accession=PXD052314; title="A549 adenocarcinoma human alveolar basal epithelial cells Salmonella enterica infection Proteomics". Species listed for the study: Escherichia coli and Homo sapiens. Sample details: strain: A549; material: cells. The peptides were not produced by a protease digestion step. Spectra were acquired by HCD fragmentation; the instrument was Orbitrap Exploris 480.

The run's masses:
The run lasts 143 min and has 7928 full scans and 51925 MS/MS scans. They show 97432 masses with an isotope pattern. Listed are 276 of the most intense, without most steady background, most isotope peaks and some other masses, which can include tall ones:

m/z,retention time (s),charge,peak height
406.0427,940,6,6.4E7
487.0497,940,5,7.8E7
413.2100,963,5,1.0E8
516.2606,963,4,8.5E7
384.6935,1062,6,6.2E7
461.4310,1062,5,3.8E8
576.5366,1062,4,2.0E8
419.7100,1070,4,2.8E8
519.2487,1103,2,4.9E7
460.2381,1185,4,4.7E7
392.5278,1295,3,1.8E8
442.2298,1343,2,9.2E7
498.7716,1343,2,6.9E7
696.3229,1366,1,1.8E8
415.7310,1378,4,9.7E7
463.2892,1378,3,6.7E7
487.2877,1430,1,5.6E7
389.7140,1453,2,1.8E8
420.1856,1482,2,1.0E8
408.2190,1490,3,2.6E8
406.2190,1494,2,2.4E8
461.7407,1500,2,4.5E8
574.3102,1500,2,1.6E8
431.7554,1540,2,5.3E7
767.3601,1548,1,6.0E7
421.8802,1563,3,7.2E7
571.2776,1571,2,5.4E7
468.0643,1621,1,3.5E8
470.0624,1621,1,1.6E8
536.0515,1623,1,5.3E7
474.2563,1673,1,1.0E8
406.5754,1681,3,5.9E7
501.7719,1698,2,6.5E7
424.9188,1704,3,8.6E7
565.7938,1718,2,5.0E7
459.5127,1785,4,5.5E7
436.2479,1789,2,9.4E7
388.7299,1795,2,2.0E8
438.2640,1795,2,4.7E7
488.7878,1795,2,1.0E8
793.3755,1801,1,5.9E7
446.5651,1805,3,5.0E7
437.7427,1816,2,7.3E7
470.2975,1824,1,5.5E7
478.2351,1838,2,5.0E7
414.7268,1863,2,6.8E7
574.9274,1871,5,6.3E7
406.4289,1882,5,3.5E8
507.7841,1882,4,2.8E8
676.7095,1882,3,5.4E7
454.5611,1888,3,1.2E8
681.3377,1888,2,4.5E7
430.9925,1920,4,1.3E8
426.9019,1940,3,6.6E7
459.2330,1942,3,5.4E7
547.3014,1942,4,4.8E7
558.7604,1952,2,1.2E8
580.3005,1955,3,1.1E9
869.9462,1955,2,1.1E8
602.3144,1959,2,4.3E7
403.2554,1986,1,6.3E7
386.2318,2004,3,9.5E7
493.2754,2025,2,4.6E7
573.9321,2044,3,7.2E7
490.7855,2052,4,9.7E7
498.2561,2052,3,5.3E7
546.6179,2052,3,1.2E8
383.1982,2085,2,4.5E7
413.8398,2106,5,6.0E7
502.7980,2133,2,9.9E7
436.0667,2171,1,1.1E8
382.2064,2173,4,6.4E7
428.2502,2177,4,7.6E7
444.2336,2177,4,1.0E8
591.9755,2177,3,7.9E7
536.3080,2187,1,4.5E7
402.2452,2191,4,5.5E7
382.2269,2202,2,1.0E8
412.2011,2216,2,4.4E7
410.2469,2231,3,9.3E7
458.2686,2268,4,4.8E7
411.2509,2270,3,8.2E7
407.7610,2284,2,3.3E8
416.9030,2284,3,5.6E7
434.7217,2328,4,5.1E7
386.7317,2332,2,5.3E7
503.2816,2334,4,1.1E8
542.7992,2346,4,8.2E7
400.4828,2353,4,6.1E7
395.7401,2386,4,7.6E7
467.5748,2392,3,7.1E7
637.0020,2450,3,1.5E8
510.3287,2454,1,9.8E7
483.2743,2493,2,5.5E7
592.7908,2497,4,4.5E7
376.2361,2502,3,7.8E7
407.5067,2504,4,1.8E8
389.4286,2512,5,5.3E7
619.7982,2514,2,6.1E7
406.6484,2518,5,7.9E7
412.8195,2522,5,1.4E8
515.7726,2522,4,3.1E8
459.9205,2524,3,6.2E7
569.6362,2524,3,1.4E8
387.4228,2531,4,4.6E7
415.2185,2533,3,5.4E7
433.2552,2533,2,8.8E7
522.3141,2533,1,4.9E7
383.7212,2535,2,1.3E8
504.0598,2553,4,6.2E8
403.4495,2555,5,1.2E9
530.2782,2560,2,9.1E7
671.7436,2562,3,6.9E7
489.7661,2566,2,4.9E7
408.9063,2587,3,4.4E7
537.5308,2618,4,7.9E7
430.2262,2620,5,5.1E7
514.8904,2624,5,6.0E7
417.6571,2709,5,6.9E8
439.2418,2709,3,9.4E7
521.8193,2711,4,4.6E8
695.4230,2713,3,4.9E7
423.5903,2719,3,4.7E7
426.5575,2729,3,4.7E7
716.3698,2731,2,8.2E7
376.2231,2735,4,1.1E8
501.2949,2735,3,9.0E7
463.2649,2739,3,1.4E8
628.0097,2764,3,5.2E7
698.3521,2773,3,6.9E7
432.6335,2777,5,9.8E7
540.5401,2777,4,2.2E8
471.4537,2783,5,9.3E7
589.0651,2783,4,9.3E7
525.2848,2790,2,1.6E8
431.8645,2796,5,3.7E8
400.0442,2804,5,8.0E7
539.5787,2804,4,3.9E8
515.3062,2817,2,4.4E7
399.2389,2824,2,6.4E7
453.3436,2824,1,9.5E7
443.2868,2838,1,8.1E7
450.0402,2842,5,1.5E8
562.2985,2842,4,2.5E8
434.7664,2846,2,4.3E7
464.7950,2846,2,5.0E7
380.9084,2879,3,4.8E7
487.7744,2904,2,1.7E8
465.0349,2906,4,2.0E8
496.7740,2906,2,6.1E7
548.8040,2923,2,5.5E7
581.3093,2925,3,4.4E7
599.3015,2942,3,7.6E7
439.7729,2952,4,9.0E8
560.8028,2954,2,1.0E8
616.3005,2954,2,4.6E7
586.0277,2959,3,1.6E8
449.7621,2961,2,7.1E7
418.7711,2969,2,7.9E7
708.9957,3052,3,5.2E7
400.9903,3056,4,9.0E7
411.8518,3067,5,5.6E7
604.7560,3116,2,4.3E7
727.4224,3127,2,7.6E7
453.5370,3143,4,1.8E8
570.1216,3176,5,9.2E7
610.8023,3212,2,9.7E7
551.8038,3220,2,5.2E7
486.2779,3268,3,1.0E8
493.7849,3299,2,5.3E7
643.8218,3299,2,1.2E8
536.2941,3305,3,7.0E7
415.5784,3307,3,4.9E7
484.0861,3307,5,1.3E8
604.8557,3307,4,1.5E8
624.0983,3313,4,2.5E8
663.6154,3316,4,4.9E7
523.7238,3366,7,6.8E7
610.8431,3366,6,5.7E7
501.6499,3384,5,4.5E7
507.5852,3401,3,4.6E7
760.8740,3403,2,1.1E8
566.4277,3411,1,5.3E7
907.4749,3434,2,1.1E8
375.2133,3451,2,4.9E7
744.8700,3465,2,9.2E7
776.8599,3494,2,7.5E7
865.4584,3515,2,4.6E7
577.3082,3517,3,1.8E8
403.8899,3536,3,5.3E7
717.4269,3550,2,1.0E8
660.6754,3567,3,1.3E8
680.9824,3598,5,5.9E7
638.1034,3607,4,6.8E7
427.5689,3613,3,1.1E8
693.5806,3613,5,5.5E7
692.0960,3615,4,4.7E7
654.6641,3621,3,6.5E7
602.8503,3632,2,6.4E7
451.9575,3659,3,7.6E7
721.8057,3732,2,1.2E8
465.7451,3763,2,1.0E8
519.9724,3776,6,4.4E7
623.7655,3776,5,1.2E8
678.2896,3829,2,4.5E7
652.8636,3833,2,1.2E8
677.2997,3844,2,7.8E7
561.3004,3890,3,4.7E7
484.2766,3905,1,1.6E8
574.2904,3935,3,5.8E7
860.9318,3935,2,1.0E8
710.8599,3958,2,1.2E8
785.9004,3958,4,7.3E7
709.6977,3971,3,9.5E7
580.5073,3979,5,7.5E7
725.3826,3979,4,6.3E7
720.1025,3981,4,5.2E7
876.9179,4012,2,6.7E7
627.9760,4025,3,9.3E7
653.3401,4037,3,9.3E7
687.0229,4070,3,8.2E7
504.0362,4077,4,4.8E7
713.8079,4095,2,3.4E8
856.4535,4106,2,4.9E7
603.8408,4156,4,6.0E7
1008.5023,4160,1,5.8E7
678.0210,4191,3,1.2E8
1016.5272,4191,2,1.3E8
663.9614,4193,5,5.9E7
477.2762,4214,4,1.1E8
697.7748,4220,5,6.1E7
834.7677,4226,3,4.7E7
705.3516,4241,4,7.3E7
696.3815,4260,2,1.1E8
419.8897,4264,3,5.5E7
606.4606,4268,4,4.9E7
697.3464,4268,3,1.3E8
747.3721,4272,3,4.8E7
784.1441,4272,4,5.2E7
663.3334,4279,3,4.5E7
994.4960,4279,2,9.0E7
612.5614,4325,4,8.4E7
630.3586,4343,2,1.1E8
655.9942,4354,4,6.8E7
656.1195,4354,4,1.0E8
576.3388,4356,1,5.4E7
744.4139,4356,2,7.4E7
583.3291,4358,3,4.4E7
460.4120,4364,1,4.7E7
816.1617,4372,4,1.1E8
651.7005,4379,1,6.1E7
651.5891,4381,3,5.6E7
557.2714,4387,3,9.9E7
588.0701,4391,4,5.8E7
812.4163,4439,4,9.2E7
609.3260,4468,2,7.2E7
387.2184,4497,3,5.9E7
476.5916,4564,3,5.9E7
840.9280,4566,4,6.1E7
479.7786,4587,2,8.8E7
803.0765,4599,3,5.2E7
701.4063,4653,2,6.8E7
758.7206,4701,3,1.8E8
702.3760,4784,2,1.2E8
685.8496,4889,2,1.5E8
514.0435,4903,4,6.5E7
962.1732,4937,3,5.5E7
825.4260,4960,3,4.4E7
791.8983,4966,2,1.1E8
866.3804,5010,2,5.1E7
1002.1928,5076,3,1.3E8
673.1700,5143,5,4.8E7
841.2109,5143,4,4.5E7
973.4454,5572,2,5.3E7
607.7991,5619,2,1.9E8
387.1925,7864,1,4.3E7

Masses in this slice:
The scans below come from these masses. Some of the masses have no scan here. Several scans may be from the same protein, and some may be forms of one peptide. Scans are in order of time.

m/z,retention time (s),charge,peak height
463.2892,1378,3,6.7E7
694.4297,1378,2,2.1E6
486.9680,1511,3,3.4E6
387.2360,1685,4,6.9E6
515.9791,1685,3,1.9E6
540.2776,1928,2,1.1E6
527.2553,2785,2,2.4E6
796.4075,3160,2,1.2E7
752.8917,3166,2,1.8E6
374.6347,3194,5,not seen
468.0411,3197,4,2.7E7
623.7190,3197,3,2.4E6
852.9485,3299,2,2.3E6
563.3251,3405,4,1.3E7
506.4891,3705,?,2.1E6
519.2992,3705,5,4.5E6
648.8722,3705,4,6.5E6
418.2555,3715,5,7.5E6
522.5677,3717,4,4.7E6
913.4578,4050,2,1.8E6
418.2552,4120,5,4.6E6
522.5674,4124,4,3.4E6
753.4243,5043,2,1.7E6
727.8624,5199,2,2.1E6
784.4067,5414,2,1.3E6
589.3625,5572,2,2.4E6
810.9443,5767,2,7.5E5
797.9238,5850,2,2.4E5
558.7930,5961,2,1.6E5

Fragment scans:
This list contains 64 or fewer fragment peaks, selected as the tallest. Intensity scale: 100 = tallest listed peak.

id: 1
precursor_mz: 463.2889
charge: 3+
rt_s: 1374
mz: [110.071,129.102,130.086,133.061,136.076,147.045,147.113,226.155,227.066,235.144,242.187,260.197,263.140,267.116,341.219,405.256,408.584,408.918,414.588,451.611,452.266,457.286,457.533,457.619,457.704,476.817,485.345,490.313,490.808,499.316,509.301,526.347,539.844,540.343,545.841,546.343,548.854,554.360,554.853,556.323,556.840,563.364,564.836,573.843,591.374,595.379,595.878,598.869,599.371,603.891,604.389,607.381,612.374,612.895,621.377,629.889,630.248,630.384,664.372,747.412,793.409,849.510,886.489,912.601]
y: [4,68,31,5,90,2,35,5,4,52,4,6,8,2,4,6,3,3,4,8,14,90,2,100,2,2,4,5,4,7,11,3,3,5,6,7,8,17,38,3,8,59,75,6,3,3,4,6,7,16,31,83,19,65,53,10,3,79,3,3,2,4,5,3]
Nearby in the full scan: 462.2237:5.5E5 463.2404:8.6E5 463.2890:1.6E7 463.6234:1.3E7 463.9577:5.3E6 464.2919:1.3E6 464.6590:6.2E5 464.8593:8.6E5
Assignments: precursor-NH3³⁺ at 457.619, imm. Y at 136.076, precursor-H2O³⁺ at 457.286, b(10)²⁺ at 564.836, y(1)-H2O at 129.102, y(11)²⁺ at 612.895, y(10)²⁺ at 563.364, b(11)²⁺ at 621.377, a(2) at 235.144, y(10)-NH3²⁺ at 554.853, y(1) at 147.113, y(1)-NH3 at 130.086, y(11)-NH3²⁺ at 604.389, b(11)-H2O²⁺ at 612.374, y(10)-H2O²⁺ at 554.360, y(11)-H2O²⁺ at 603.891, b(8)²⁺ at 452.266, b(2) at 263.140, y(2) at 260.197, b(8)-NH3 at 886.489, int PK at 226.155, y(2)-H2O at 242.187, y(4) at 485.345, b(10)-NH3²⁺ at 556.323, b(7) at 747.412, y(8) at 912.601
What it could be:
#1 YVGRLSARPKLK, 99%
From: Glutathione S-transferase P (GSTP1, P09211)

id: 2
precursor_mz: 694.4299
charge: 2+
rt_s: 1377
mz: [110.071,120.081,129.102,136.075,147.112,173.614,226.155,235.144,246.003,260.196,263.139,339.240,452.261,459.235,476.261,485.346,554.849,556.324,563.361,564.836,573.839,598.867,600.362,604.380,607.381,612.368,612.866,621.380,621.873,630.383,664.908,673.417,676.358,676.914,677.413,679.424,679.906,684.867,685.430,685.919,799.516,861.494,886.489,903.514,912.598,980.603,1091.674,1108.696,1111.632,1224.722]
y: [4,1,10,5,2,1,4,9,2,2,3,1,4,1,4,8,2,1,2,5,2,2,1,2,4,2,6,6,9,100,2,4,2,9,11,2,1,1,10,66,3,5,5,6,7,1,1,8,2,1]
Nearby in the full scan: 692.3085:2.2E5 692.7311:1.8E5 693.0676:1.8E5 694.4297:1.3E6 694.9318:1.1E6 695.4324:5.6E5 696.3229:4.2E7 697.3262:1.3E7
The same neutral mass as scan 1, at another charge and at about the same time. The peaks in common include that scan's b(8)²⁺, b(10)²⁺, b(11)²⁺, y(1), y(2), y(4), y(8) and y(10)²⁺.
Assignments: precursor-NH3²⁺ at 685.919, y(1)-H2O at 129.102, precursor-H2O²⁺ at 685.430, a(2) at 235.144, y(10)-NH3 at 1108.696, y(4) at 485.346, y(8) at 912.598, b(11)²⁺ at 621.380, b(11)-NH3²⁺ at 612.866, b(8) at 903.514, b(8)-NH3 at 886.489, imm. Y at 136.075, b(10)²⁺ at 564.836, b(4) at 476.261, int PK at 226.155, b(8)²⁺ at 452.261, y(7) at 799.516, b(2) at 263.139, b(10)-NH3 at 1111.632, y(2) at 260.196, b(11)-H2O²⁺ at 612.368, y(10)-NH3²⁺ at 554.849, y(11)-NH3²⁺ at 604.380, y(10)²⁺ at 563.361, y(1) at 147.112, b(11)-NH3 at 1224.722, b(4)-NH3 at 459.235, int PKL at 339.240, b(10)-NH3²⁺ at 556.324
What it could be:
#1 YVGRLSARPKLK, 99%
From: Glutathione S-transferase P (GSTP1, P09211)

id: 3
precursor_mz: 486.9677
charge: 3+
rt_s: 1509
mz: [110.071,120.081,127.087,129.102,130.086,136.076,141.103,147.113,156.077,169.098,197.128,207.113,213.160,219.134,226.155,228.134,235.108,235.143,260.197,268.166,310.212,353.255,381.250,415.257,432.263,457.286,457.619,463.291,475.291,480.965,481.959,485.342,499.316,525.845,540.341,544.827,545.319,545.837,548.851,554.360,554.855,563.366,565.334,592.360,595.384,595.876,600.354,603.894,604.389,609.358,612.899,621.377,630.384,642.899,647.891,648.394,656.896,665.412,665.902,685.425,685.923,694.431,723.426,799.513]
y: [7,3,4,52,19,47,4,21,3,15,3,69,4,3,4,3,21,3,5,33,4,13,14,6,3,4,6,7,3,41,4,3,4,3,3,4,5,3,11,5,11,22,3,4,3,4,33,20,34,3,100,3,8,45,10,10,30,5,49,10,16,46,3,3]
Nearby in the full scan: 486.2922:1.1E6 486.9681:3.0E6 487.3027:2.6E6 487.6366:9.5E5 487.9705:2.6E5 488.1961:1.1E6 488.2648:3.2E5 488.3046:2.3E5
Relative to scan 2, the neutral mass is about 71.04 Da heavier. Recurring here: that scan's y(1), y(2), y(4), y(7) and y(10)²⁺. Shifted by that mass, divided by the ion's charge: scan 2's b(10)²⁺ to 600.354 (b(11)²⁺ here), b(11)²⁺ to 656.896 (b(12)²⁺ here).
Assignments: y(11)²⁺ at 612.899, a(2) at 207.113, y(1)-H2O at 129.102, imm. Y at 136.076, y(12)²⁺ at 694.431, precursor-H2O³⁺ at 480.965, y(11)-NH3²⁺ at 604.389, b(11)²⁺ at 600.354, b(12)²⁺ at 656.896, y(10)²⁺ at 563.366, b(2) at 235.108, y(1) at 147.113, y(11)-H2O²⁺ at 603.894, y(1)-NH3 at 130.086, y(12)-NH3²⁺ at 685.923, y(10)-NH3²⁺ at 554.855, b(12)-H2O²⁺ 13C at 648.394, y(12)-H2O²⁺ at 685.425, b(12)-H2O²⁺ at 647.891, y(12)³⁺ at 463.291, y(10)-H2O²⁺ at 554.360, y(2) at 260.197, int PK at 226.155, y(4) at 485.342, y(7) at 799.513, y(9)-H2O²⁺ at 525.845
What it could be:
#1 AYVGRLSARPKLK, 95%
From: Glutathione S-transferase P (GSTP1, P09211)

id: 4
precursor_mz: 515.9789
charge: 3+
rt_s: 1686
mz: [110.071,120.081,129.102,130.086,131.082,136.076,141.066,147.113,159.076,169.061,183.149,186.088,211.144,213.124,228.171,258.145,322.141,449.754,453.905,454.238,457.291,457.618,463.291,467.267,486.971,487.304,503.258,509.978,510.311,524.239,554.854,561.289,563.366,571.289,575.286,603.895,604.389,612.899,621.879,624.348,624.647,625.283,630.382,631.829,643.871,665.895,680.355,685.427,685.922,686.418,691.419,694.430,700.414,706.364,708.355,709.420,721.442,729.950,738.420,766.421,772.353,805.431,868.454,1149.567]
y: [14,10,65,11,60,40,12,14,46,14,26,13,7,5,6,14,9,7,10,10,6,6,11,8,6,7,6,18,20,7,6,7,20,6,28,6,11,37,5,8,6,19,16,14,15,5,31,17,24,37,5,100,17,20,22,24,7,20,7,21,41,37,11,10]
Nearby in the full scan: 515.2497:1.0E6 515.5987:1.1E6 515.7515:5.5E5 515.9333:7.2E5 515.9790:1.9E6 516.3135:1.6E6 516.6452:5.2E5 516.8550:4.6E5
Relative to scan 3, the neutral mass is about 87.03 Da heavier. Recurring here: scan 3's y(1), y(10)²⁺, y(11)²⁺, y(12)²⁺ and y(12)³⁺. Moved by the same mass, divided by the ion's charge: that scan's b(2) to 322.141 (b(3) here), b(11)²⁺ to 643.871 (b(12)²⁺ here), b(12)²⁺ to 700.414 (b(13)²⁺ here).
Assignments: y(12)²⁺ at 694.430, y(1)-H2O at 129.102, a(2) at 131.082, b(2) at 159.076, imm. Y at 136.076, y(11)²⁺ at 612.899, y(12)-NH3²⁺ 13C at 686.418, y(12)-NH3²⁺ at 685.922, precursor-H2O³⁺ 13C at 510.311, y(13)²⁺ at 729.950, y(10)²⁺ at 563.366, precursor-H2O³⁺ at 509.978, y(12)-H2O²⁺ at 685.427, b(13)²⁺ at 700.414, b(12)²⁺ at 643.871, y(1) at 147.113, b(2)-H2O at 141.066, y(11)-NH3²⁺ at 604.389, y(12)³⁺ at 463.291, y(1)-NH3 at 130.086, b(3) at 322.141, y(13)³⁺ 13C at 487.304, y(13)-NH3²⁺ at 721.442, y(13)³⁺ at 486.971, y(10)-NH3²⁺ at 554.854, y(11)-H2O²⁺ at 603.895
What it could be:
#1 SAYVGRLSARPKLK, 90%
From: Glutathione S-transferase P (GSTP1, P09211)
Looks chimeric with: TGVFTTM[Oxidation]EK [z=2] - b(3) at 258.145, y(4) at 524.239, y(5) at 625.283, y(6) at 772.353

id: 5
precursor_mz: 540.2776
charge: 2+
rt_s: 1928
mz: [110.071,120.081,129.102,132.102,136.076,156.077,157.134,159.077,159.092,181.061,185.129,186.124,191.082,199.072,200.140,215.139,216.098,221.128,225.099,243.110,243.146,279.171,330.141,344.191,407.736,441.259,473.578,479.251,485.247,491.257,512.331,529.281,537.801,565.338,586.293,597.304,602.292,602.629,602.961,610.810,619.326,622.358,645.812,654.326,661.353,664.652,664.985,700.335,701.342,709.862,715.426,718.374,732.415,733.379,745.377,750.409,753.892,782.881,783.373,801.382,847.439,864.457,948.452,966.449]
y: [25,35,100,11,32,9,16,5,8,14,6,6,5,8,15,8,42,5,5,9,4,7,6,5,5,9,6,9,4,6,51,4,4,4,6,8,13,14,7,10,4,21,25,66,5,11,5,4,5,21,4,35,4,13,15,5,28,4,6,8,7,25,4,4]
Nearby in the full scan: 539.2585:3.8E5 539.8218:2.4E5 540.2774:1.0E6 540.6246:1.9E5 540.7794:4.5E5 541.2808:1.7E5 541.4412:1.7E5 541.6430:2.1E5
Assignments: b(2) at 216.098, imm. F at 120.081, y(8) at 864.457, y(6) at 622.358, y(7)-NH3 at 733.379, y(1) at 132.102, int QGG at 243.110, b(2)-NH3 at 199.072, b(8) at 801.382, y(2) at 279.171, y(8)-NH3 at 847.439, b(3) at 330.141, b(8)-H2O at 783.373, y(7) at 750.409, int GGKT at 344.191, int GGK at 243.146, y(5) at 565.338, b(7) at 700.335, b(9) at 948.452, y(7)-H2O at 732.415
What it could be:
#1 SQNQGGKTFI, 99%
From: Glutathione S-transferase P (GSTP1, P09211)

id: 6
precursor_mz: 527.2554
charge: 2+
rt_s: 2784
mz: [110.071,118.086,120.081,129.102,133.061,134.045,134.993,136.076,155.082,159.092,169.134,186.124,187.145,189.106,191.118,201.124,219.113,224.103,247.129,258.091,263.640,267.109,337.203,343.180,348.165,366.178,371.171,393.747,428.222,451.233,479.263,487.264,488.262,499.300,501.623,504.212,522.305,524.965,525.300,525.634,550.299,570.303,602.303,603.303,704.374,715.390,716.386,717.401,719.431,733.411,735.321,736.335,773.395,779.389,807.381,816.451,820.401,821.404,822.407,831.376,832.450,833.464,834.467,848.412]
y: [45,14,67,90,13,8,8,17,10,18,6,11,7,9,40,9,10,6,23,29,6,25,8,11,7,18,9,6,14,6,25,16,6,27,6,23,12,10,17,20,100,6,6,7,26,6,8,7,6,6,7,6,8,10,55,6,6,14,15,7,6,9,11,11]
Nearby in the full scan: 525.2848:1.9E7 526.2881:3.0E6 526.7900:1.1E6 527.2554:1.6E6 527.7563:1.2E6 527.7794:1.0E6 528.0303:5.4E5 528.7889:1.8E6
Assignments: b(5) at 550.299, b(8) at 807.381, imm. H at 110.071, int PGC at 258.091, b(7) at 704.374, b(2) at 267.109, b(4) at 479.263, y(5) at 504.212, y(2) at 247.129, b(3) at 366.178, a(5) at 522.305, a(8) at 779.389, y(1) at 134.045, b(3)-H2O at 348.165
What it could be:
#1 HEVLAPGCLD, 99%
From: Glutathione S-transferase P (GSTP1, P09211)

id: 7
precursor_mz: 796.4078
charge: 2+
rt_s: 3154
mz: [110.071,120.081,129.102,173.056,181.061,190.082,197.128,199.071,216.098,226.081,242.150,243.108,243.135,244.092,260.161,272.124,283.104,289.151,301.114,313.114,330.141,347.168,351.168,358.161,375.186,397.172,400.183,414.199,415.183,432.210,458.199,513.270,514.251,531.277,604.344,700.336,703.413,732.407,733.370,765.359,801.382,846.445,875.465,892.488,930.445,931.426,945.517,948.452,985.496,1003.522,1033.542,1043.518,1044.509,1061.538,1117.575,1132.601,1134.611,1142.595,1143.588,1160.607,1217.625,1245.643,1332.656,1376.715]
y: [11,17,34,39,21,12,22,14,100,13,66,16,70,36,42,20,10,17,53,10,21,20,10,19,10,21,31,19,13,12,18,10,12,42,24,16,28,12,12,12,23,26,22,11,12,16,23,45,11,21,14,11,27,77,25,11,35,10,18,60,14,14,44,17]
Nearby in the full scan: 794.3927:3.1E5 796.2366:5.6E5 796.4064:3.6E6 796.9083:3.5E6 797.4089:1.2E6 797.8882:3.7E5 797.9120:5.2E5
Compared with scan 5, this peptide measures about 512.26 Da heavier. Shared peaks include scan 5's b(2), b(3), b(7), b(8) and b(9). Moved by the same mass: that scan's y(6) to 1134.611 (y(11) here), y(8) to 1376.715 (y(13) here).
Assignments: b(2) at 216.098, b(10) at 1061.538, y(2)-NH3 at 243.135, y(2)-H2O at 242.150, b(11) at 1160.607, int GDQ at 301.114, b(9) at 948.452, b(13) at 1332.656, y(5) at 531.277, y(2) at 260.161, int GD at 173.056, int DQ at 244.092, y(11) at 1134.611, int VGDQ at 400.183, b(10)-NH3 at 1044.509, y(11)-NH3 at 1117.575, b(8) at 801.382, b(3) at 330.141, int VGD at 272.124, y(3)-NH3 at 358.161, y(4)-H2O at 414.199, b(4) at 458.199, b(11)-NH3 at 1143.588, y(13) at 1376.715, imm. F at 120.081, int QN at 243.108, b(9)-NH3 at 931.426, b(7) at 700.336, b(2)-NH3 at 199.071, y(12)-NH3 at 1245.643, a(10) at 1033.542, b(12) at 1217.625, y(4)-NH3 at 415.183, y(5)-NH3 at 514.251, y(4) at 432.210, b(9)-H2O at 930.445, b(10)-H2O at 1043.518, b(3)-NH3 at 313.114, y(3) at 375.186, y(5)-H2O at 513.270, b(11)-H2O at 1142.595
What it could be:
#1 SQNQGGKTFIVGDQI, 99%
From: Glutathione S-transferase P (GSTP1, P09211)

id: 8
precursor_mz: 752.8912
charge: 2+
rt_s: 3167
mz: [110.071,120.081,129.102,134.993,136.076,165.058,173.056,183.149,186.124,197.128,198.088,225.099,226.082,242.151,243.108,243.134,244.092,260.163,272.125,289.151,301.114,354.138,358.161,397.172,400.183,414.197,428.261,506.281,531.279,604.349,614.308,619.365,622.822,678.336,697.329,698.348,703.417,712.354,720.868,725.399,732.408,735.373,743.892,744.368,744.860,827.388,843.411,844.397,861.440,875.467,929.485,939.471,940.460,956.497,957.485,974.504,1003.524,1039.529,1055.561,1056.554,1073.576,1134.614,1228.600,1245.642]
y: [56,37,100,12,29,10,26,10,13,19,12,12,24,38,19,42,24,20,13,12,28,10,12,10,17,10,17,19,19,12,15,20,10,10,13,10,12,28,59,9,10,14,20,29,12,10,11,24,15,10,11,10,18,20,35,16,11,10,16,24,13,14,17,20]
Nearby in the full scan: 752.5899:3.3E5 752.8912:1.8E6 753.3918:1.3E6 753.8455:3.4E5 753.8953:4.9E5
Compared with scan 7, this peptide measures about 87.03 Da lighter. Recurring here: that scan's y(2), y(5) and y(11). Shifted by that mass: that scan's b(3) to 243.108 (b(2) here), b(10) to 974.504 (b(9) here), b(11) to 1073.576 (b(10) here), b(13) to 1245.642 (b(12) here).
Assignments: y(2)-NH3 at 243.134, y(2)-H2O at 242.151, imm. F at 120.081, b(9)-NH3 at 957.485, precursor-NH3²⁺ at 744.368, int GDQ at 301.114, int GD at 173.056, b(2)-NH3 at 226.082, b(10)-NH3 at 1056.554, b(8)-NH3 at 844.397, int DQ at 244.092, precursor-H2O²⁺ at 743.892, y(2) at 260.163, b(9)-H2O at 956.497, b(12) at 1245.642, b(2) at 243.108, y(5) at 531.279, b(12)-NH3 at 1228.600, int VGDQ at 400.183, b(9) at 974.504, b(10)-H2O at 1055.561, b(12)-H2O²⁺ at 614.308, y(11) at 1134.614, b(10) at 1073.576, int VGD at 272.125, int GK at 186.124, b(7)-NH3 at 697.329, b(2)-H2O at 225.099, y(3)-NH3 at 358.161, b(8)-H2O at 843.411, y(4)-H2O at 414.197, b(3)-NH3 at 354.138, b(13)-H2O²⁺ at 678.336, y(8)-NH3 at 875.467
What it could be:
#1 QNQGGKTFIVGDQI, 90%
From: Glutathione S-transferase P (GSTP1, P09211)

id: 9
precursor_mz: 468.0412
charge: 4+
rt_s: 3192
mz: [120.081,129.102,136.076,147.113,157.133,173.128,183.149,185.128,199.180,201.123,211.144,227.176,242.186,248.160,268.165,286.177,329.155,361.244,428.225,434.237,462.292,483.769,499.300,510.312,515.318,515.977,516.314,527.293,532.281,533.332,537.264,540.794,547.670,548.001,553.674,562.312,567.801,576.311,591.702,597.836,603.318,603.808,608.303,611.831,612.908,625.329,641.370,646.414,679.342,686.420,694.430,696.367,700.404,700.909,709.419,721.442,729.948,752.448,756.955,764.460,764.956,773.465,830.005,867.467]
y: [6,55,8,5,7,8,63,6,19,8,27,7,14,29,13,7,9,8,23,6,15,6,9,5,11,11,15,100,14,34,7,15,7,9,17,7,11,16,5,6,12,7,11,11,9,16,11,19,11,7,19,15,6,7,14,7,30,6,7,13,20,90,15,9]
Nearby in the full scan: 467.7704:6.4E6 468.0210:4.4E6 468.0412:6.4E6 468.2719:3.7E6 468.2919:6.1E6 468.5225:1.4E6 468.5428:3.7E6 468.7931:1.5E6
Against scan 4, this peptide measures about 323.22 Da heavier. Recurring here: that scan's y(1), y(12)²⁺ and y(13)²⁺.
Assignments: y(14)²⁺ at 773.465, a(2) at 183.149, y(1)-H2O at 129.102, y(13)²⁺ at 729.948, b(2) at 211.144, y(14)-NH3²⁺ at 764.956, y(12)²⁺ at 694.430, y(15)³⁺ at 553.674, y(14)³⁺ 13C at 516.314, y(15)²⁺ at 830.005, y(2)-H2O at 242.186, y(14)-H2O²⁺ at 764.460, y(14)³⁺ at 515.977, imm. Y at 136.076, y(13)-NH3²⁺ at 721.442, y(1) at 147.113
What it could be:
#1 PLLSAYVGRLSARPKLK, 90%
From: Glutathione S-transferase P (GSTP1, P09211)

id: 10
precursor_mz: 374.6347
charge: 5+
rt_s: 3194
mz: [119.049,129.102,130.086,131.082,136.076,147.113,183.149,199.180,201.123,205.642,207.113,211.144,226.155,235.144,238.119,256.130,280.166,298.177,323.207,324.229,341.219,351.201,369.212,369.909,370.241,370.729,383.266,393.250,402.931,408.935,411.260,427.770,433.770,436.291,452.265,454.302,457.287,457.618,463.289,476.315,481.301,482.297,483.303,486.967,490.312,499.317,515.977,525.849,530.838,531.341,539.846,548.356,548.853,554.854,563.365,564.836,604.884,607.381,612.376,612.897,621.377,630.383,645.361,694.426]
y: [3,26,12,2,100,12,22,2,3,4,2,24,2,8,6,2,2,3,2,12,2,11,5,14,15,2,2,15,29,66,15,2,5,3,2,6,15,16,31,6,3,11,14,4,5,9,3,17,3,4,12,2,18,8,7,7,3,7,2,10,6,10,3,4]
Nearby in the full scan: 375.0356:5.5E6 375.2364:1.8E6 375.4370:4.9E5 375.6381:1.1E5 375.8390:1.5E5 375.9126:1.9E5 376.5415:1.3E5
The same neutral mass as scan 9, at another charge and at about the same time. Shared peaks include scan 9's b(2), y(1), y(12)²⁺ and y(14)³⁺.
Assignments: imm. Y at 136.076, y(11)³⁺ at 408.935, y(12)³⁺ at 463.289, y(1)-H2O at 129.102, b(2) at 211.144, a(2) at 183.149, y(9)-H2O²⁺ at 525.849, b(4) at 411.260, b(4)-H2O at 393.250, b(3) at 324.229, y(1) at 147.113, y(1)-NH3 at 130.086, b(5) at 482.297, y(11)²⁺ at 612.897, y(10)-NH3²⁺ at 554.854, y(10)²⁺ at 563.365, a(5) at 454.302, y(13)³⁺ at 486.967, y(12)²⁺ at 694.426, y(14)³⁺ at 515.977, b(6) at 645.361, int LS at 201.123, int PK at 226.155, a(4) at 383.266
What it could be:
#1 PLLSAYVGRLSARPKLK, 90%
From: Glutathione S-transferase P (GSTP1, P09211)

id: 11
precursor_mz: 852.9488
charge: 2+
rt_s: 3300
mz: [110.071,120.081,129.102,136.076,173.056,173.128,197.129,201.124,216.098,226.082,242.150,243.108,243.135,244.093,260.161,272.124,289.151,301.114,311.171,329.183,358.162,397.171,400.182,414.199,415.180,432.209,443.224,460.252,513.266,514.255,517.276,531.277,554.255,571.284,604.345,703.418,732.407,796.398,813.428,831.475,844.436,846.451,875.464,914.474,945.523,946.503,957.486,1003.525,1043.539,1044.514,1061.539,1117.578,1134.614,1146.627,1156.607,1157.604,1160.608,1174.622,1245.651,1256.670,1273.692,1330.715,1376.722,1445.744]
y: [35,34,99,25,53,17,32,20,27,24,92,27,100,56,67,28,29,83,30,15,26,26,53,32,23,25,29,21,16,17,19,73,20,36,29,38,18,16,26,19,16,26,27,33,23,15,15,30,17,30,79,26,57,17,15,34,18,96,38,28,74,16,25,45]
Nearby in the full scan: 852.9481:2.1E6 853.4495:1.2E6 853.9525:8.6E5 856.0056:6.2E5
Relative to scan 7, this peptide measures about 113.08 Da heavier. Recurring here: that scan's y(2), y(4), y(5), y(11) and y(13). Moved by the same mass: scan 7's b(2) to 329.183 (b(3) here), b(3) to 443.224 (b(4) here), b(4) to 571.284 (b(5) here), b(7) to 813.428 (b(8) here), b(8) to 914.474 (b(9) here).
Assignments: y(2)-NH3 at 243.135, b(11) at 1174.622, y(2)-H2O at 242.150, int GDQ at 301.114, b(10) at 1061.539, b(12) at 1273.692, y(5) at 531.277, y(2) at 260.161, y(11) at 1134.614, int DQ at 244.093, int GD at 173.056, int VGDQ at 400.182, b(14) at 1445.744, y(12)-NH3 at 1245.651, b(5) at 571.284, b(11)-NH3 at 1157.604, imm. F at 120.081, b(9) at 914.474, y(4)-H2O at 414.199, b(3)-H2O at 311.171, b(10)-NH3 at 1044.514, b(4) at 443.224, b(12)-NH3 at 1256.670, int VGD at 272.124, int SQ at 216.098, int QN at 243.108, b(8) at 813.428, y(3)-NH3 at 358.162, y(11)-NH3 at 1117.578, y(13) at 1376.722, y(4) at 432.209, y(4)-NH3 at 415.180, b(2) at 201.124, b(5)-NH3 at 554.255, a(2) at 173.128, a(11) at 1146.627, b(10)-H2O at 1043.539, y(5)-NH3 at 514.255, y(5)-H2O at 513.266, b(13) at 1330.715, precursor-NH3²⁺ at 844.436, b(3) at 329.183, b(11)-H2O at 1156.607
What it could be:
#1 LSQNQGGKTFIVGDQI, 99%
From: Glutathione S-transferase P (GSTP1, P09211)

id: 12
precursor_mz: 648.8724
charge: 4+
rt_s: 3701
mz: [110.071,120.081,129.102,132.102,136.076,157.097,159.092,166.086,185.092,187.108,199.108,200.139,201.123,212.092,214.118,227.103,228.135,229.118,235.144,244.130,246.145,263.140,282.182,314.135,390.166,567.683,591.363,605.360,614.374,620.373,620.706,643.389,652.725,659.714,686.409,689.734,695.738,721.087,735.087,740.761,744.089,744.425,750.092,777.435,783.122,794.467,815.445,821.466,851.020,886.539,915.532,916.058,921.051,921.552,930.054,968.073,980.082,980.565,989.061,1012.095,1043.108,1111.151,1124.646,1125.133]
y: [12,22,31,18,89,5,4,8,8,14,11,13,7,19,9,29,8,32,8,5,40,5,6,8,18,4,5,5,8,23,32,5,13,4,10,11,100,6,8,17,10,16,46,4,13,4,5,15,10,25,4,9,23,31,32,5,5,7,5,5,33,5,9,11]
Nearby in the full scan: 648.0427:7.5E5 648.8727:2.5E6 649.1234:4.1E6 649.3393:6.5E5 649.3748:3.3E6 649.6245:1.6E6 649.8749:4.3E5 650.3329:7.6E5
Assignments: b(19)³⁺ at 695.738, imm. Y at 136.076, b(20)³⁺ at 750.092, y(2) at 246.145, b(19)²⁺ at 1043.108, y(2)-NH3 at 229.118, b(17)²⁺ at 930.054, b(17)³⁺ 13C at 620.706, int VG-CO at 129.102, b(17)-H2O²⁺ 13C at 921.552, int PE at 227.103, b(16)²⁺ at 886.539, b(17)-H2O²⁺ at 921.051, b(17)³⁺ at 620.373, imm. F at 120.081, int PEY at 390.166, y(1) at 132.102, int KA at 200.139, b(18)³⁺ at 652.725, b(21)³⁺ at 783.122, int PE-CO at 199.108, b(15)²⁺ at 851.020, int VN at 214.118, a(2) at 235.144, int SPE at 314.135, y(2)-H2O at 228.135, int SP at 185.092, int LS at 201.123, b(16)³⁺ at 591.363, int VG at 157.097, b(2) at 263.140, b(15)³⁺ at 567.683
What it could be:
#1 YVGRLSARPKLKAFLASPEYVNL, 90%
From: Glutathione S-transferase P (GSTP1, P09211)

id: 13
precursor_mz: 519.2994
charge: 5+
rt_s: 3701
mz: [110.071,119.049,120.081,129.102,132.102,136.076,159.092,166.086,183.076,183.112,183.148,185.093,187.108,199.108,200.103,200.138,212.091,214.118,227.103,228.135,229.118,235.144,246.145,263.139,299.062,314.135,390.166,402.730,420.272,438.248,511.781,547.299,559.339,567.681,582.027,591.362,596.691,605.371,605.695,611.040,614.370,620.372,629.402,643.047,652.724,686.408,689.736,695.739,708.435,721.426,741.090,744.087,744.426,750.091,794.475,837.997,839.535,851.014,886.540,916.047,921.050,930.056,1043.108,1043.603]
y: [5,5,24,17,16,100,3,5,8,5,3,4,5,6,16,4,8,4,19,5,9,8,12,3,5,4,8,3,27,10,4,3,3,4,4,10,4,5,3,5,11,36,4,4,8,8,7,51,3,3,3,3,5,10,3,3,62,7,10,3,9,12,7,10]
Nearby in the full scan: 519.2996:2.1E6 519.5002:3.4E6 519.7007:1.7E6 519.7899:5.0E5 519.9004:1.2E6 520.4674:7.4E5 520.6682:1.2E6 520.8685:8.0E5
The same neutral mass as scan 12, at another charge and at about the same time. The peaks in common include scan 12's b(17)²⁺, b(17)³⁺, b(18)³⁺, b(19)²⁺, b(19)³⁺, b(20)³⁺, y(1) and y(2).
Assignments: imm. Y at 136.076, b(19)³⁺ at 695.739, b(17)³⁺ at 620.372, imm. F at 120.081, int PE at 227.103, y(1) at 132.102, y(2) at 246.145, b(17)²⁺ at 930.056, b(20)³⁺ at 750.091, b(16)³⁺ at 591.362, b(16)²⁺ at 886.540, b(19)²⁺ 13C at 1043.603, b(17)-H2O²⁺ at 921.050, y(2)-NH3 at 229.118, b(18)³⁺ at 652.724, int PEY at 390.166, a(2) at 235.144, b(19)²⁺ at 1043.108, b(15)²⁺ at 851.014, int PE-CO at 199.108, y(2)-H2O at 228.135, b(15)³⁺ at 567.681, int SPE at 314.135, int KA at 200.138, int VN at 214.118, int SP at 185.093, b(14)²⁺ at 794.475, b(2) at 263.139
What it could be:
#1 YVGRLSARPKLKAFLASPEYVNL, 90%
From: Glutathione S-transferase P (GSTP1, P09211)

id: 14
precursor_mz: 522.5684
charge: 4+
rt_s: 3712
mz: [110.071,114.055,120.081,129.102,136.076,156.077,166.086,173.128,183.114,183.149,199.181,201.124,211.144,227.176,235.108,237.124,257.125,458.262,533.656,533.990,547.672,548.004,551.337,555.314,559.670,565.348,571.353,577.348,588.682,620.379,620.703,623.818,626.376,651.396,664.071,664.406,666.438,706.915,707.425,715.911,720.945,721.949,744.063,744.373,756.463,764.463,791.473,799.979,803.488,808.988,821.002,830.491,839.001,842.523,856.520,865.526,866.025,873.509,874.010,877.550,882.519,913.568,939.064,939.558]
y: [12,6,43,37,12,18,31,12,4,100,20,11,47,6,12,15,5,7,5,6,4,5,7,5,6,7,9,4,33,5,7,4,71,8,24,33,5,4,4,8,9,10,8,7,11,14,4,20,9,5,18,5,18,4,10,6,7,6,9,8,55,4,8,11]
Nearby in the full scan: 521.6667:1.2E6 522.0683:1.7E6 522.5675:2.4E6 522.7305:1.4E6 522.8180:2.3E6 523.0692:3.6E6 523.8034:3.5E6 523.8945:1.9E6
Compared with scan 10, this peptide measures about 218.11 Da heavier. Shared peaks include that scan's b(2). Moved by the same mass, divided by the ion's charge: scan 10's y(11)²⁺ to 721.949 (y(13)²⁺ here), y(12)²⁺ to 803.488 (y(14)²⁺ here), y(13)³⁺ to 559.670 (y(15)³⁺ here), y(14)³⁺ to 588.682 (y(16)³⁺ here).
Assignments: a(2) at 183.149, y(17)³⁺ at 626.376, y(16)²⁺ at 882.519, b(2) at 211.144, imm. F at 120.081, y(18)³⁺ 13C at 664.406, y(16)³⁺ at 588.682, y(1) at 166.086, y(18)³⁺ at 664.071, int LL-CO at 199.181, y(15)²⁺ at 839.001, y(2) at 237.124, imm. Y at 136.076, int LS-CO at 173.128, int AY at 235.108, y(17)²⁺ 13C at 939.558, int LS at 201.124, y(13)²⁺ at 721.949, y(14)²⁺ at 803.488, y(16)-NH3²⁺ at 874.010, y(17)²⁺ at 939.064, y(15)³⁺ at 559.670, y(16)-H2O²⁺ at 873.509, int LL at 227.176, y(15)-NH3²⁺ at 830.491, y(8)-NH3 at 913.568, y(3)²⁺ at 183.114, y(7)-NH3 at 842.523
What it could be:
#1 PLLSAYVGRLSARPKLKAF, 99%
From: Glutathione S-transferase P (GSTP1, P09211)

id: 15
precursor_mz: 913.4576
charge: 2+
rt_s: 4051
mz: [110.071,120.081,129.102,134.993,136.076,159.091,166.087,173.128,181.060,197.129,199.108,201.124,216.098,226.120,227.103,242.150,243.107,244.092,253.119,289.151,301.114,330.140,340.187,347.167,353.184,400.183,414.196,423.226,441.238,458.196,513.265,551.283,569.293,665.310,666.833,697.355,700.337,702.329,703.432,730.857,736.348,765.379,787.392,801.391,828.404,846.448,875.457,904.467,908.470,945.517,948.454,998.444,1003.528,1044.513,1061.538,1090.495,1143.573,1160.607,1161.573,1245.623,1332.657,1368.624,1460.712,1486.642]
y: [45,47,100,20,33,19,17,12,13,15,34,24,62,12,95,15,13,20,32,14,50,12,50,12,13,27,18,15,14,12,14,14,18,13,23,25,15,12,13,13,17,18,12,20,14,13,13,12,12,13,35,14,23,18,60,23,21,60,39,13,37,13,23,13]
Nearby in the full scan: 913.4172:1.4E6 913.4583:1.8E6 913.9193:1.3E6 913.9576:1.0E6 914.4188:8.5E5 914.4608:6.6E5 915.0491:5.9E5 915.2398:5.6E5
Relative to scan 7, this peptide measures about 234.10 Da heavier. Recurring here: scan 7's b(3), b(4), b(7), b(8), b(9), b(10), b(11) and b(13). Moved by the same mass: scan 7's y(5) to 765.379 (y(7) here).
Assignments: b(2) at 216.098, b(10) at 1061.538, b(11) at 1160.607, int GDQ at 301.114, imm. F at 120.081, b(13) at 1332.657, b(9) at 948.454, y(2) at 253.119, int VGDQ at 400.183, b(13)²⁺ at 666.833, b(14) at 1460.712, b(11)-NH3 at 1143.573, b(8) at 801.391, b(10)-NH3 at 1044.513, int GDQI at 414.196, y(7) at 765.379, y(1) at 166.087, b(7) at 700.337, b(14)²⁺ at 730.857, int QGG at 243.107, b(4) at 458.196, b(3) at 330.140
What it could be:
#1 SQNQGGKTFIVGDQISF, 99%
From: Glutathione S-transferase P (GSTP1, P09211)
Looks chimeric with: PELTQQMFDAKNMMAA [z=2] - b(2) at 227.103, b(3) at 340.187, b(4) at 441.238, b(5) at 569.293, y(6) at 665.310, b(6) at 697.355, y(7) at 736.348, y(9) at 998.444, b(9) at 1090.495, y(13) at 1486.642

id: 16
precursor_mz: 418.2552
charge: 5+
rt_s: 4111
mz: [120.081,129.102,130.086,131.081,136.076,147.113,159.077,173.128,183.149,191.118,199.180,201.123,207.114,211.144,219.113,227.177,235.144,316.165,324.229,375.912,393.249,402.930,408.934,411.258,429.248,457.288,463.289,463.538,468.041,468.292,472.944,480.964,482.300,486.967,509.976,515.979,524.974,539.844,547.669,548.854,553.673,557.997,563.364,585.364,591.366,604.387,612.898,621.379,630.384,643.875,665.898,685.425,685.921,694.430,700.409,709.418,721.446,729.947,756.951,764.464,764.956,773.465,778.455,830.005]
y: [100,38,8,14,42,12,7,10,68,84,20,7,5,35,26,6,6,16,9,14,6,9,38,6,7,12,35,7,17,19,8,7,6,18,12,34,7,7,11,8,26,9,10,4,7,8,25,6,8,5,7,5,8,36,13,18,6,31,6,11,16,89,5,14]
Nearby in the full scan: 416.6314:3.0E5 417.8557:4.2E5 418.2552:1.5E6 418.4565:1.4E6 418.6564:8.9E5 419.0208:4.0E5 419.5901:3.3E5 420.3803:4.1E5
Relative to scan 10, this peptide measures about 218.10 Da heavier. The peaks in common include scan 10's y(1), y(10)²⁺, y(11)²⁺, y(11)³⁺, y(12)²⁺, y(12)³⁺, y(13)³⁺ and y(14)³⁺. Shifted by that mass: scan 10's b(2) to 429.248 (b(4) here), b(5) to 700.409 (b(7) here).
Assignments: imm. F at 120.081, y(14)²⁺ at 773.465, a(2) at 191.118, int PL-CO at 183.149, imm. Y at 136.076, y(1)-H2O at 129.102, y(11)³⁺ at 408.934, y(12)²⁺ at 694.430, int PL at 211.144, y(12)³⁺ at 463.289, y(14)³⁺ at 515.979, y(13)²⁺ at 729.947, b(2) at 219.113, y(15)³⁺ at 553.673, y(11)²⁺ at 612.898, int LL-CO at 199.180, y(13)³⁺ at 486.967, b(3) at 316.165, y(14)-NH3²⁺ at 764.956, int SA-CO at 131.081, y(10)³⁺ at 375.912, y(15)²⁺ at 830.005, b(7) at 700.409, y(1) at 147.113, y(14)-H2O²⁺ at 764.464, y(10)²⁺ at 563.364, int LS-CO at 173.128, int PLL at 324.229, y(12)-NH3²⁺ at 685.921, y(11)-NH3²⁺ at 604.387, y(1)-NH3 at 130.086, y(16)³⁺ at 591.366, b(4) at 429.248, int SA at 159.077, int LS at 201.123, int PLLSA at 482.300, int LL at 227.177, int PLLS at 411.258, y(12)-H2O²⁺ at 685.425
What it could be:
#1 AFPLLSAYVGRLSARPKLK, 99%
From: Glutathione S-transferase P (GSTP1, P09211)

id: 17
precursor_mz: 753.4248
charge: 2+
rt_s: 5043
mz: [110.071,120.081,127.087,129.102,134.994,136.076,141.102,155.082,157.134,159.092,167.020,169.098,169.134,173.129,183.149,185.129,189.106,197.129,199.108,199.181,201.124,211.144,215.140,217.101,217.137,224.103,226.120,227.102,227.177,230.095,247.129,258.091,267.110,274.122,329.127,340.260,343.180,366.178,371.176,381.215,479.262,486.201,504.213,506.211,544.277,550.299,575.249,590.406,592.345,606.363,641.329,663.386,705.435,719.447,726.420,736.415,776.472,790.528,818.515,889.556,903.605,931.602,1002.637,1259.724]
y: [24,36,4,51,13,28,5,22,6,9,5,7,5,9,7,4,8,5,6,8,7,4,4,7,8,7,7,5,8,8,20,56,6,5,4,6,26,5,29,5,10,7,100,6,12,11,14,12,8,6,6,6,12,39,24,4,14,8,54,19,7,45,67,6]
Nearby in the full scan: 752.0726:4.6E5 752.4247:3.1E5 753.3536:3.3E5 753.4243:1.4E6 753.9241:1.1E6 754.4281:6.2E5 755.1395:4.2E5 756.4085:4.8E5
Relative to scan 6, the neutral mass is about 452.34 Da heavier. Recurring here: that scan's y(2) and y(5). Moved by the same mass: scan 6's b(2) to 719.447 (b(6) here), b(3) to 818.515 (b(7) here), b(4) to 931.602 (b(8) here), b(5) to 1002.637 (b(9) here), b(8) to 1259.724 (b(12) here).
Assignments: y(5) at 504.213, b(9) at 1002.637, int PGC at 258.091, b(7) at 818.515, b(8) at 931.602, b(6) at 719.447, int PGCL at 371.176, imm. H at 110.071, int PG at 155.082, y(2) at 247.129, y(6) at 575.249, b(5) at 590.406, int IHEV at 479.262, b(2) at 227.177, int CL-CO at 189.106, a(2) at 199.181, int CL at 217.101, y(5)-H2O at 486.201, int APG at 226.120, int AP at 169.098, a(8) at 903.605, b(3) at 340.260, b(12) at 1259.724, int LA-CO at 157.134, int HE at 267.110, int AP-CO at 141.102, int HEV at 366.178, int GCL at 274.122, int APGC at 329.127, int LA at 185.129, int PG-CO at 127.087
What it could be:
#1 LLLIHEVLAPGCLD, 99%
From: Glutathione S-transferase P (GSTP1, P09211)

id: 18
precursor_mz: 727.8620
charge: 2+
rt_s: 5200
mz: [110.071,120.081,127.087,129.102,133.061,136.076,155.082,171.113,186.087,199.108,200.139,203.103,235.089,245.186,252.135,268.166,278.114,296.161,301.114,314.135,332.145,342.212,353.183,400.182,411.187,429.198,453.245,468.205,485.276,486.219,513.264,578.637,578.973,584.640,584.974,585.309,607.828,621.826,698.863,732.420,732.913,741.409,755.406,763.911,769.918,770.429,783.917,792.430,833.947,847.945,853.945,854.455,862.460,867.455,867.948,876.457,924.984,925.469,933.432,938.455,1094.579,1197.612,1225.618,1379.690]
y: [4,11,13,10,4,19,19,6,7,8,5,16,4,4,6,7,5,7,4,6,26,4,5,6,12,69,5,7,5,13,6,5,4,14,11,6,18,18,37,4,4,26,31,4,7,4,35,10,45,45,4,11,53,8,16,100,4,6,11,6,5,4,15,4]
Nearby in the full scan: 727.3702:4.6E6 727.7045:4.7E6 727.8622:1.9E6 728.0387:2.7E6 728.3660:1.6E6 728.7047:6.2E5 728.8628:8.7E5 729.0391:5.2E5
Assignments: imm. Y at 136.076, imm. F at 120.081, b(9) at 933.432, a(2) at 129.102, b(5) at 513.264, b(4) at 400.182, y(2) at 245.186
What it could be:
#1 VGDQISFADYNLL, 90%
From: Glutathione S-transferase P (GSTP1, P09211)

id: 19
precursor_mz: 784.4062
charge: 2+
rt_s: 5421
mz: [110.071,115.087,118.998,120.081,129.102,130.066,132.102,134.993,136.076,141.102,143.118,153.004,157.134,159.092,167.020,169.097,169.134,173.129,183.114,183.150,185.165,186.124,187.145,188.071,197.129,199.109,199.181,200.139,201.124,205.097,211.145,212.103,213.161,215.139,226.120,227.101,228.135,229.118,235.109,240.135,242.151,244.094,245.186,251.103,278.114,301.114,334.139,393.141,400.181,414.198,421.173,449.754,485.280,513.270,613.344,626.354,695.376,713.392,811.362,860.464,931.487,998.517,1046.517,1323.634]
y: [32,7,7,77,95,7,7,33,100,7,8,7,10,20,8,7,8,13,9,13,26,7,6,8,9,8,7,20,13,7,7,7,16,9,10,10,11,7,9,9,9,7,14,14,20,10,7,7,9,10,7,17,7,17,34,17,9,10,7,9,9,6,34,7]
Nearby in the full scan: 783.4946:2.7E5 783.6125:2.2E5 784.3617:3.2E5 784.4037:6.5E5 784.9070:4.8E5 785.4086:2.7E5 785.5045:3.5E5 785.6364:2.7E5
Compared with scan 18, this peptide measures about 113.09 Da heavier. Recurring here: scan 18's y(2). Moved by the same mass: that scan's b(4) to 513.270 (b(5) here), b(5) to 626.354 (b(6) here), b(9) to 1046.517 (b(10) here).
Assignments: imm. Y at 136.076, imm. F at 120.081, b(10) at 1046.517, a(2) at 185.165, b(5) at 513.270, b(6) at 626.354, b(2) at 213.161, y(2) at 245.186, int GDQI at 414.198, int GDQ at 301.114, b(7) at 713.392, b(9) at 931.487, b(8) at 860.464, b(7)-H2O at 695.376, int VGDQ at 400.181, y(1) at 132.102, b(12) at 1323.634, int DYN at 393.141, int SFAD at 421.173, int FAD at 334.139
What it could be:
#1 IVGDQISFADYNLL, 99%
From: Glutathione S-transferase P (GSTP1, P09211)

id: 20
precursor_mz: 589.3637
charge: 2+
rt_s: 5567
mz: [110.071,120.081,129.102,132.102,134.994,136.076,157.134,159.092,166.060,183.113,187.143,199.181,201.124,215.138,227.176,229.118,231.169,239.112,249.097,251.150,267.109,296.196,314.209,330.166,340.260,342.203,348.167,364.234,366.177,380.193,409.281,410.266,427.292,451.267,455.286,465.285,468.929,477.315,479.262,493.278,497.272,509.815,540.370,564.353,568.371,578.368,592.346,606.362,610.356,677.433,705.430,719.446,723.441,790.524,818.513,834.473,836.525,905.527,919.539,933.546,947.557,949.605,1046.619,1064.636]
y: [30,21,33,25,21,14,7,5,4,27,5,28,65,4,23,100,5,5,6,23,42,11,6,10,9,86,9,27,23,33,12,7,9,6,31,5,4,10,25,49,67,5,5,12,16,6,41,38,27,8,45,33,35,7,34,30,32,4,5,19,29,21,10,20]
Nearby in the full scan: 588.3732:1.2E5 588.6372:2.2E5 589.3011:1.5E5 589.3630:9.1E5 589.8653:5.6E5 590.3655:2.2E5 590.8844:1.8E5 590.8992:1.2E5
Assignments: b(2) at 229.118, b(3) at 342.203, y(4) at 497.272, a(2) at 201.124, int LIHE at 493.278, y(6)-H2O at 705.430, int HE at 267.109, y(5)-H2O at 592.346, y(6) at 723.441, b(7) at 818.513, int IHE at 380.193, y(7) at 836.525, b(4) at 455.286, imm. H at 110.071, b(8) at 947.557, int LL-CO at 199.181, y(5) at 610.356, int LIH at 364.234, y(1) at 132.102, y(4)-H2O at 479.262, int HEV at 366.177, int LL at 227.176, int IH at 251.150, y(8) at 949.605, y(9) at 1064.636, b(5) at 568.371, int LLIH at 477.315, b(9) at 1046.619, int HEV-H2O at 348.167, a(4) at 427.292, int LLL at 340.260, a(7) at 790.524, int HE-H2O at 249.097, a(3) at 314.209, y(2) at 231.169, int HE-CO at 239.112
What it could be:
#1 LDLLLIHEVL, 99%
From: Glutathione S-transferase P (GSTP1, P09211)

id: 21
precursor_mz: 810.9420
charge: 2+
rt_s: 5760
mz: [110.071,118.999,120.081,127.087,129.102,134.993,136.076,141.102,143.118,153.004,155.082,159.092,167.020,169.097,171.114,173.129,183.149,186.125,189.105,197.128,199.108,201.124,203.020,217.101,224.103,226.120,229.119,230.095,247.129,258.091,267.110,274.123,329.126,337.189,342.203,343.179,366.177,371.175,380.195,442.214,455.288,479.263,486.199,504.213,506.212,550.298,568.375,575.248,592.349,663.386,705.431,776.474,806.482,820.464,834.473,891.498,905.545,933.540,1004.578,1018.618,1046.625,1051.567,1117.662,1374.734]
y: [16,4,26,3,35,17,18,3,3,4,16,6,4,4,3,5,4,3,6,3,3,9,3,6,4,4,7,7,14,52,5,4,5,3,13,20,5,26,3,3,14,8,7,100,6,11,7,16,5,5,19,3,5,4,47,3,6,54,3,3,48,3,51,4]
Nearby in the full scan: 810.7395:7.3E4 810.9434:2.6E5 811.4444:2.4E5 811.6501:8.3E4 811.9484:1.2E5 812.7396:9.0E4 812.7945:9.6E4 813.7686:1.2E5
Compared with scan 17, the neutral mass is about 115.03 Da heavier. Shared peaks include scan 17's y(2), y(5) and y(6). Shifted by that mass: scan 17's b(2) to 342.203 (b(3) here), b(3) to 455.288 (b(4) here), b(5) to 705.431 (b(6) here), b(6) to 834.473 (b(7) here), b(7) to 933.540 (b(8) here).
Assignments: y(5) at 504.213, b(8) at 933.540, int PGC at 258.091, b(10) at 1117.662, b(9) at 1046.625, b(7) at 834.473, int PGCL at 371.175, b(6) at 705.431, y(6) at 575.248, int PG at 155.082, imm. H at 110.071, b(4) at 455.288, y(2) at 247.129, b(3) at 342.203, a(2) at 201.124, int IHEV at 479.263, b(2) at 229.119, y(5)-H2O at 486.199, b(5) at 568.375, int CL-CO at 189.105, a(8) at 905.545, int CL at 217.101, a(7) at 806.482, int HE at 267.110, int HEV at 366.177, int APGC at 329.126, int APG at 226.120, int GCL at 274.123, int AP at 169.097, b(13) at 1374.734, int AP-CO at 141.102, int PG-CO at 127.087, int IHE at 380.195
What it could be:
#1 DLLLIHEVLAPGCLD, 90%
From: Glutathione S-transferase P (GSTP1, P09211)

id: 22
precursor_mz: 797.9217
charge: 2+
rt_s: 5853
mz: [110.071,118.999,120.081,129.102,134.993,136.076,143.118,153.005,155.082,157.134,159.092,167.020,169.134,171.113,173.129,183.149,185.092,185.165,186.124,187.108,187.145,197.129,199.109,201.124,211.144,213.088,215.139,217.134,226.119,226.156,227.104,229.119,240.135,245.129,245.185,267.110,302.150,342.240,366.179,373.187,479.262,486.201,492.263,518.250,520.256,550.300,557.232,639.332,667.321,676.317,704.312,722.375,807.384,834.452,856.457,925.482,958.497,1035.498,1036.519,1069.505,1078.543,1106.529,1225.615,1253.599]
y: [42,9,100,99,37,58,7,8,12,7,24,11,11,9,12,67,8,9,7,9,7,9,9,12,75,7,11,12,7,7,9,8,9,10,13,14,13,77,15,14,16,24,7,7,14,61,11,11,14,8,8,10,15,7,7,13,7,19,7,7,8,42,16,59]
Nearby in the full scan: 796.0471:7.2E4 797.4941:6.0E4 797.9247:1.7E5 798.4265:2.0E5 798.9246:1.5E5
Relative to scan 6, this peptide measures about 541.33 Da heavier. Shared peaks include scan 6's b(2), b(3), b(4), b(5) and b(8).
Assignments: imm. F at 120.081, y(3) at 342.240, b(5) at 550.300, b(12) at 1253.599, imm. H at 110.071, b(11) at 1106.529, int PGCLD at 486.201, b(10) at 1035.498, b(4) at 479.262, b(8) at 807.384, b(3) at 366.179, b(2) at 267.110, y(2) at 245.185, a(11) at 1078.543, int APG at 226.119, b(10)²⁺ at 518.250
What it could be:
#1 HEVLAPGCLDAFPLL, 99%
From: Glutathione S-transferase P (GSTP1, P09211)

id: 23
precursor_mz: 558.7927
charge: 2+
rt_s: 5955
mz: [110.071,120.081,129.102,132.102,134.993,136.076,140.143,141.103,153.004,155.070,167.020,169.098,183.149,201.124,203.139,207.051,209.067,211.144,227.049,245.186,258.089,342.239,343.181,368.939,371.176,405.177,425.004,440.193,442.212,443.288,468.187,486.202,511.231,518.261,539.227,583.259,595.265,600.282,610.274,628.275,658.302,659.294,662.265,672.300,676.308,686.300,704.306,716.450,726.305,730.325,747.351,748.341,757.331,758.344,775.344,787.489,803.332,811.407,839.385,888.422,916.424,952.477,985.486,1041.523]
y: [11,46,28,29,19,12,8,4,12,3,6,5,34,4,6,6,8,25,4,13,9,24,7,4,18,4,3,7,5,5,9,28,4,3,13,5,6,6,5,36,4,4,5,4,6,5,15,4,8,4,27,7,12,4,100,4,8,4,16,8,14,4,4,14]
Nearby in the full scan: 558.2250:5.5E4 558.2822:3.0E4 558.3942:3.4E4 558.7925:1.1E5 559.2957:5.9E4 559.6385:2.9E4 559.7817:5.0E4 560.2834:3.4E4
Relative to scan 22, the neutral mass is about 478.26 Da lighter. Shared peaks include that scan's y(2) and y(3). Shifted by that mass: scan 22's b(11) to 628.275 (b(7) here), b(12) to 775.344 (b(8) here).
Assignments: b(8) at 775.344, imm. F at 120.081, b(7) at 628.275, y(1) at 132.102, int PGCLD at 486.202, a(8) at 747.351, y(3) at 342.239, int PGCL at 371.176, y(2) at 245.186, b(6)-H2O at 539.227, b(8)-H2O at 757.331, int PGC at 258.089, a(7) at 600.282, b(2) at 169.098, b(5) at 442.212, a(2) at 141.103, b(10) at 985.486
What it could be:
#1 APGCLDAFPLL, 99%
From: Glutathione S-transferase P (GSTP1, P09211)

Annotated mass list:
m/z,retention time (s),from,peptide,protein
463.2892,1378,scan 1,YVGRLSARPKLK,GSTP1
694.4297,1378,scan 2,YVGRLSARPKLK,GSTP1
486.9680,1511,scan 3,AYVGRLSARPKLK,GSTP1
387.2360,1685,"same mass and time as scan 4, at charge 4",SAYVGRLSARPKLK,GSTP1
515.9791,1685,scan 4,SAYVGRLSARPKLK,GSTP1
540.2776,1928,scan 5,SQNQGGKTFI,GSTP1
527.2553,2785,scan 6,HEVLAPGCLD,GSTP1
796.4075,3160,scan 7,SQNQGGKTFIVGDQI,GSTP1
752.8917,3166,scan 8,QNQGGKTFIVGDQI,GSTP1
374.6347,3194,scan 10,PLLSAYVGRLSARPKLK,GSTP1
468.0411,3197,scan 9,PLLSAYVGRLSARPKLK,GSTP1
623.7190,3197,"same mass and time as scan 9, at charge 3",PLLSAYVGRLSARPKLK,GSTP1
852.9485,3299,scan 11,LSQNQGGKTFIVGDQI,GSTP1
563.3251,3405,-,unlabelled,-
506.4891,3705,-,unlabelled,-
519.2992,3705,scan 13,YVGRLSARPKLKAFLASPEYVNL,GSTP1
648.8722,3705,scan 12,YVGRLSARPKLKAFLASPEYVNL,GSTP1
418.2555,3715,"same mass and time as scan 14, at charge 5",PLLSAYVGRLSARPKLKAF,GSTP1
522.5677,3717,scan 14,PLLSAYVGRLSARPKLKAF,GSTP1
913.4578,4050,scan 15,SQNQGGKTFIVGDQISF,GSTP1
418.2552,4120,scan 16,AFPLLSAYVGRLSARPKLK,GSTP1
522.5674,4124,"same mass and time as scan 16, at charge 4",AFPLLSAYVGRLSARPKLK,GSTP1
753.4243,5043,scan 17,LLLIHEVLAPGCLD,GSTP1
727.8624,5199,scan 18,VGDQISFADYNLL,GSTP1
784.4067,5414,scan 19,IVGDQISFADYNLL,GSTP1
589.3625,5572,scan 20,LDLLLIHEVL,GSTP1
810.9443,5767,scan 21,DLLLIHEVLAPGCLD,GSTP1
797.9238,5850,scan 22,HEVLAPGCLDAFPLL,GSTP1
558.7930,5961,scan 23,APGCLDAFPLL,GSTP1

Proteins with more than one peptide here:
- Scans 1, 2, 3, 4, 5, 6, 7, 8, 9, 10, 11, 12, 13, 14, 15, 16, 17, 18, 19, 20, 21, 22 and 23: 20 peptides of Glutathione S-transferase P (GSTP1, P09211). These scans cover residues 134-202 of its 210 residues.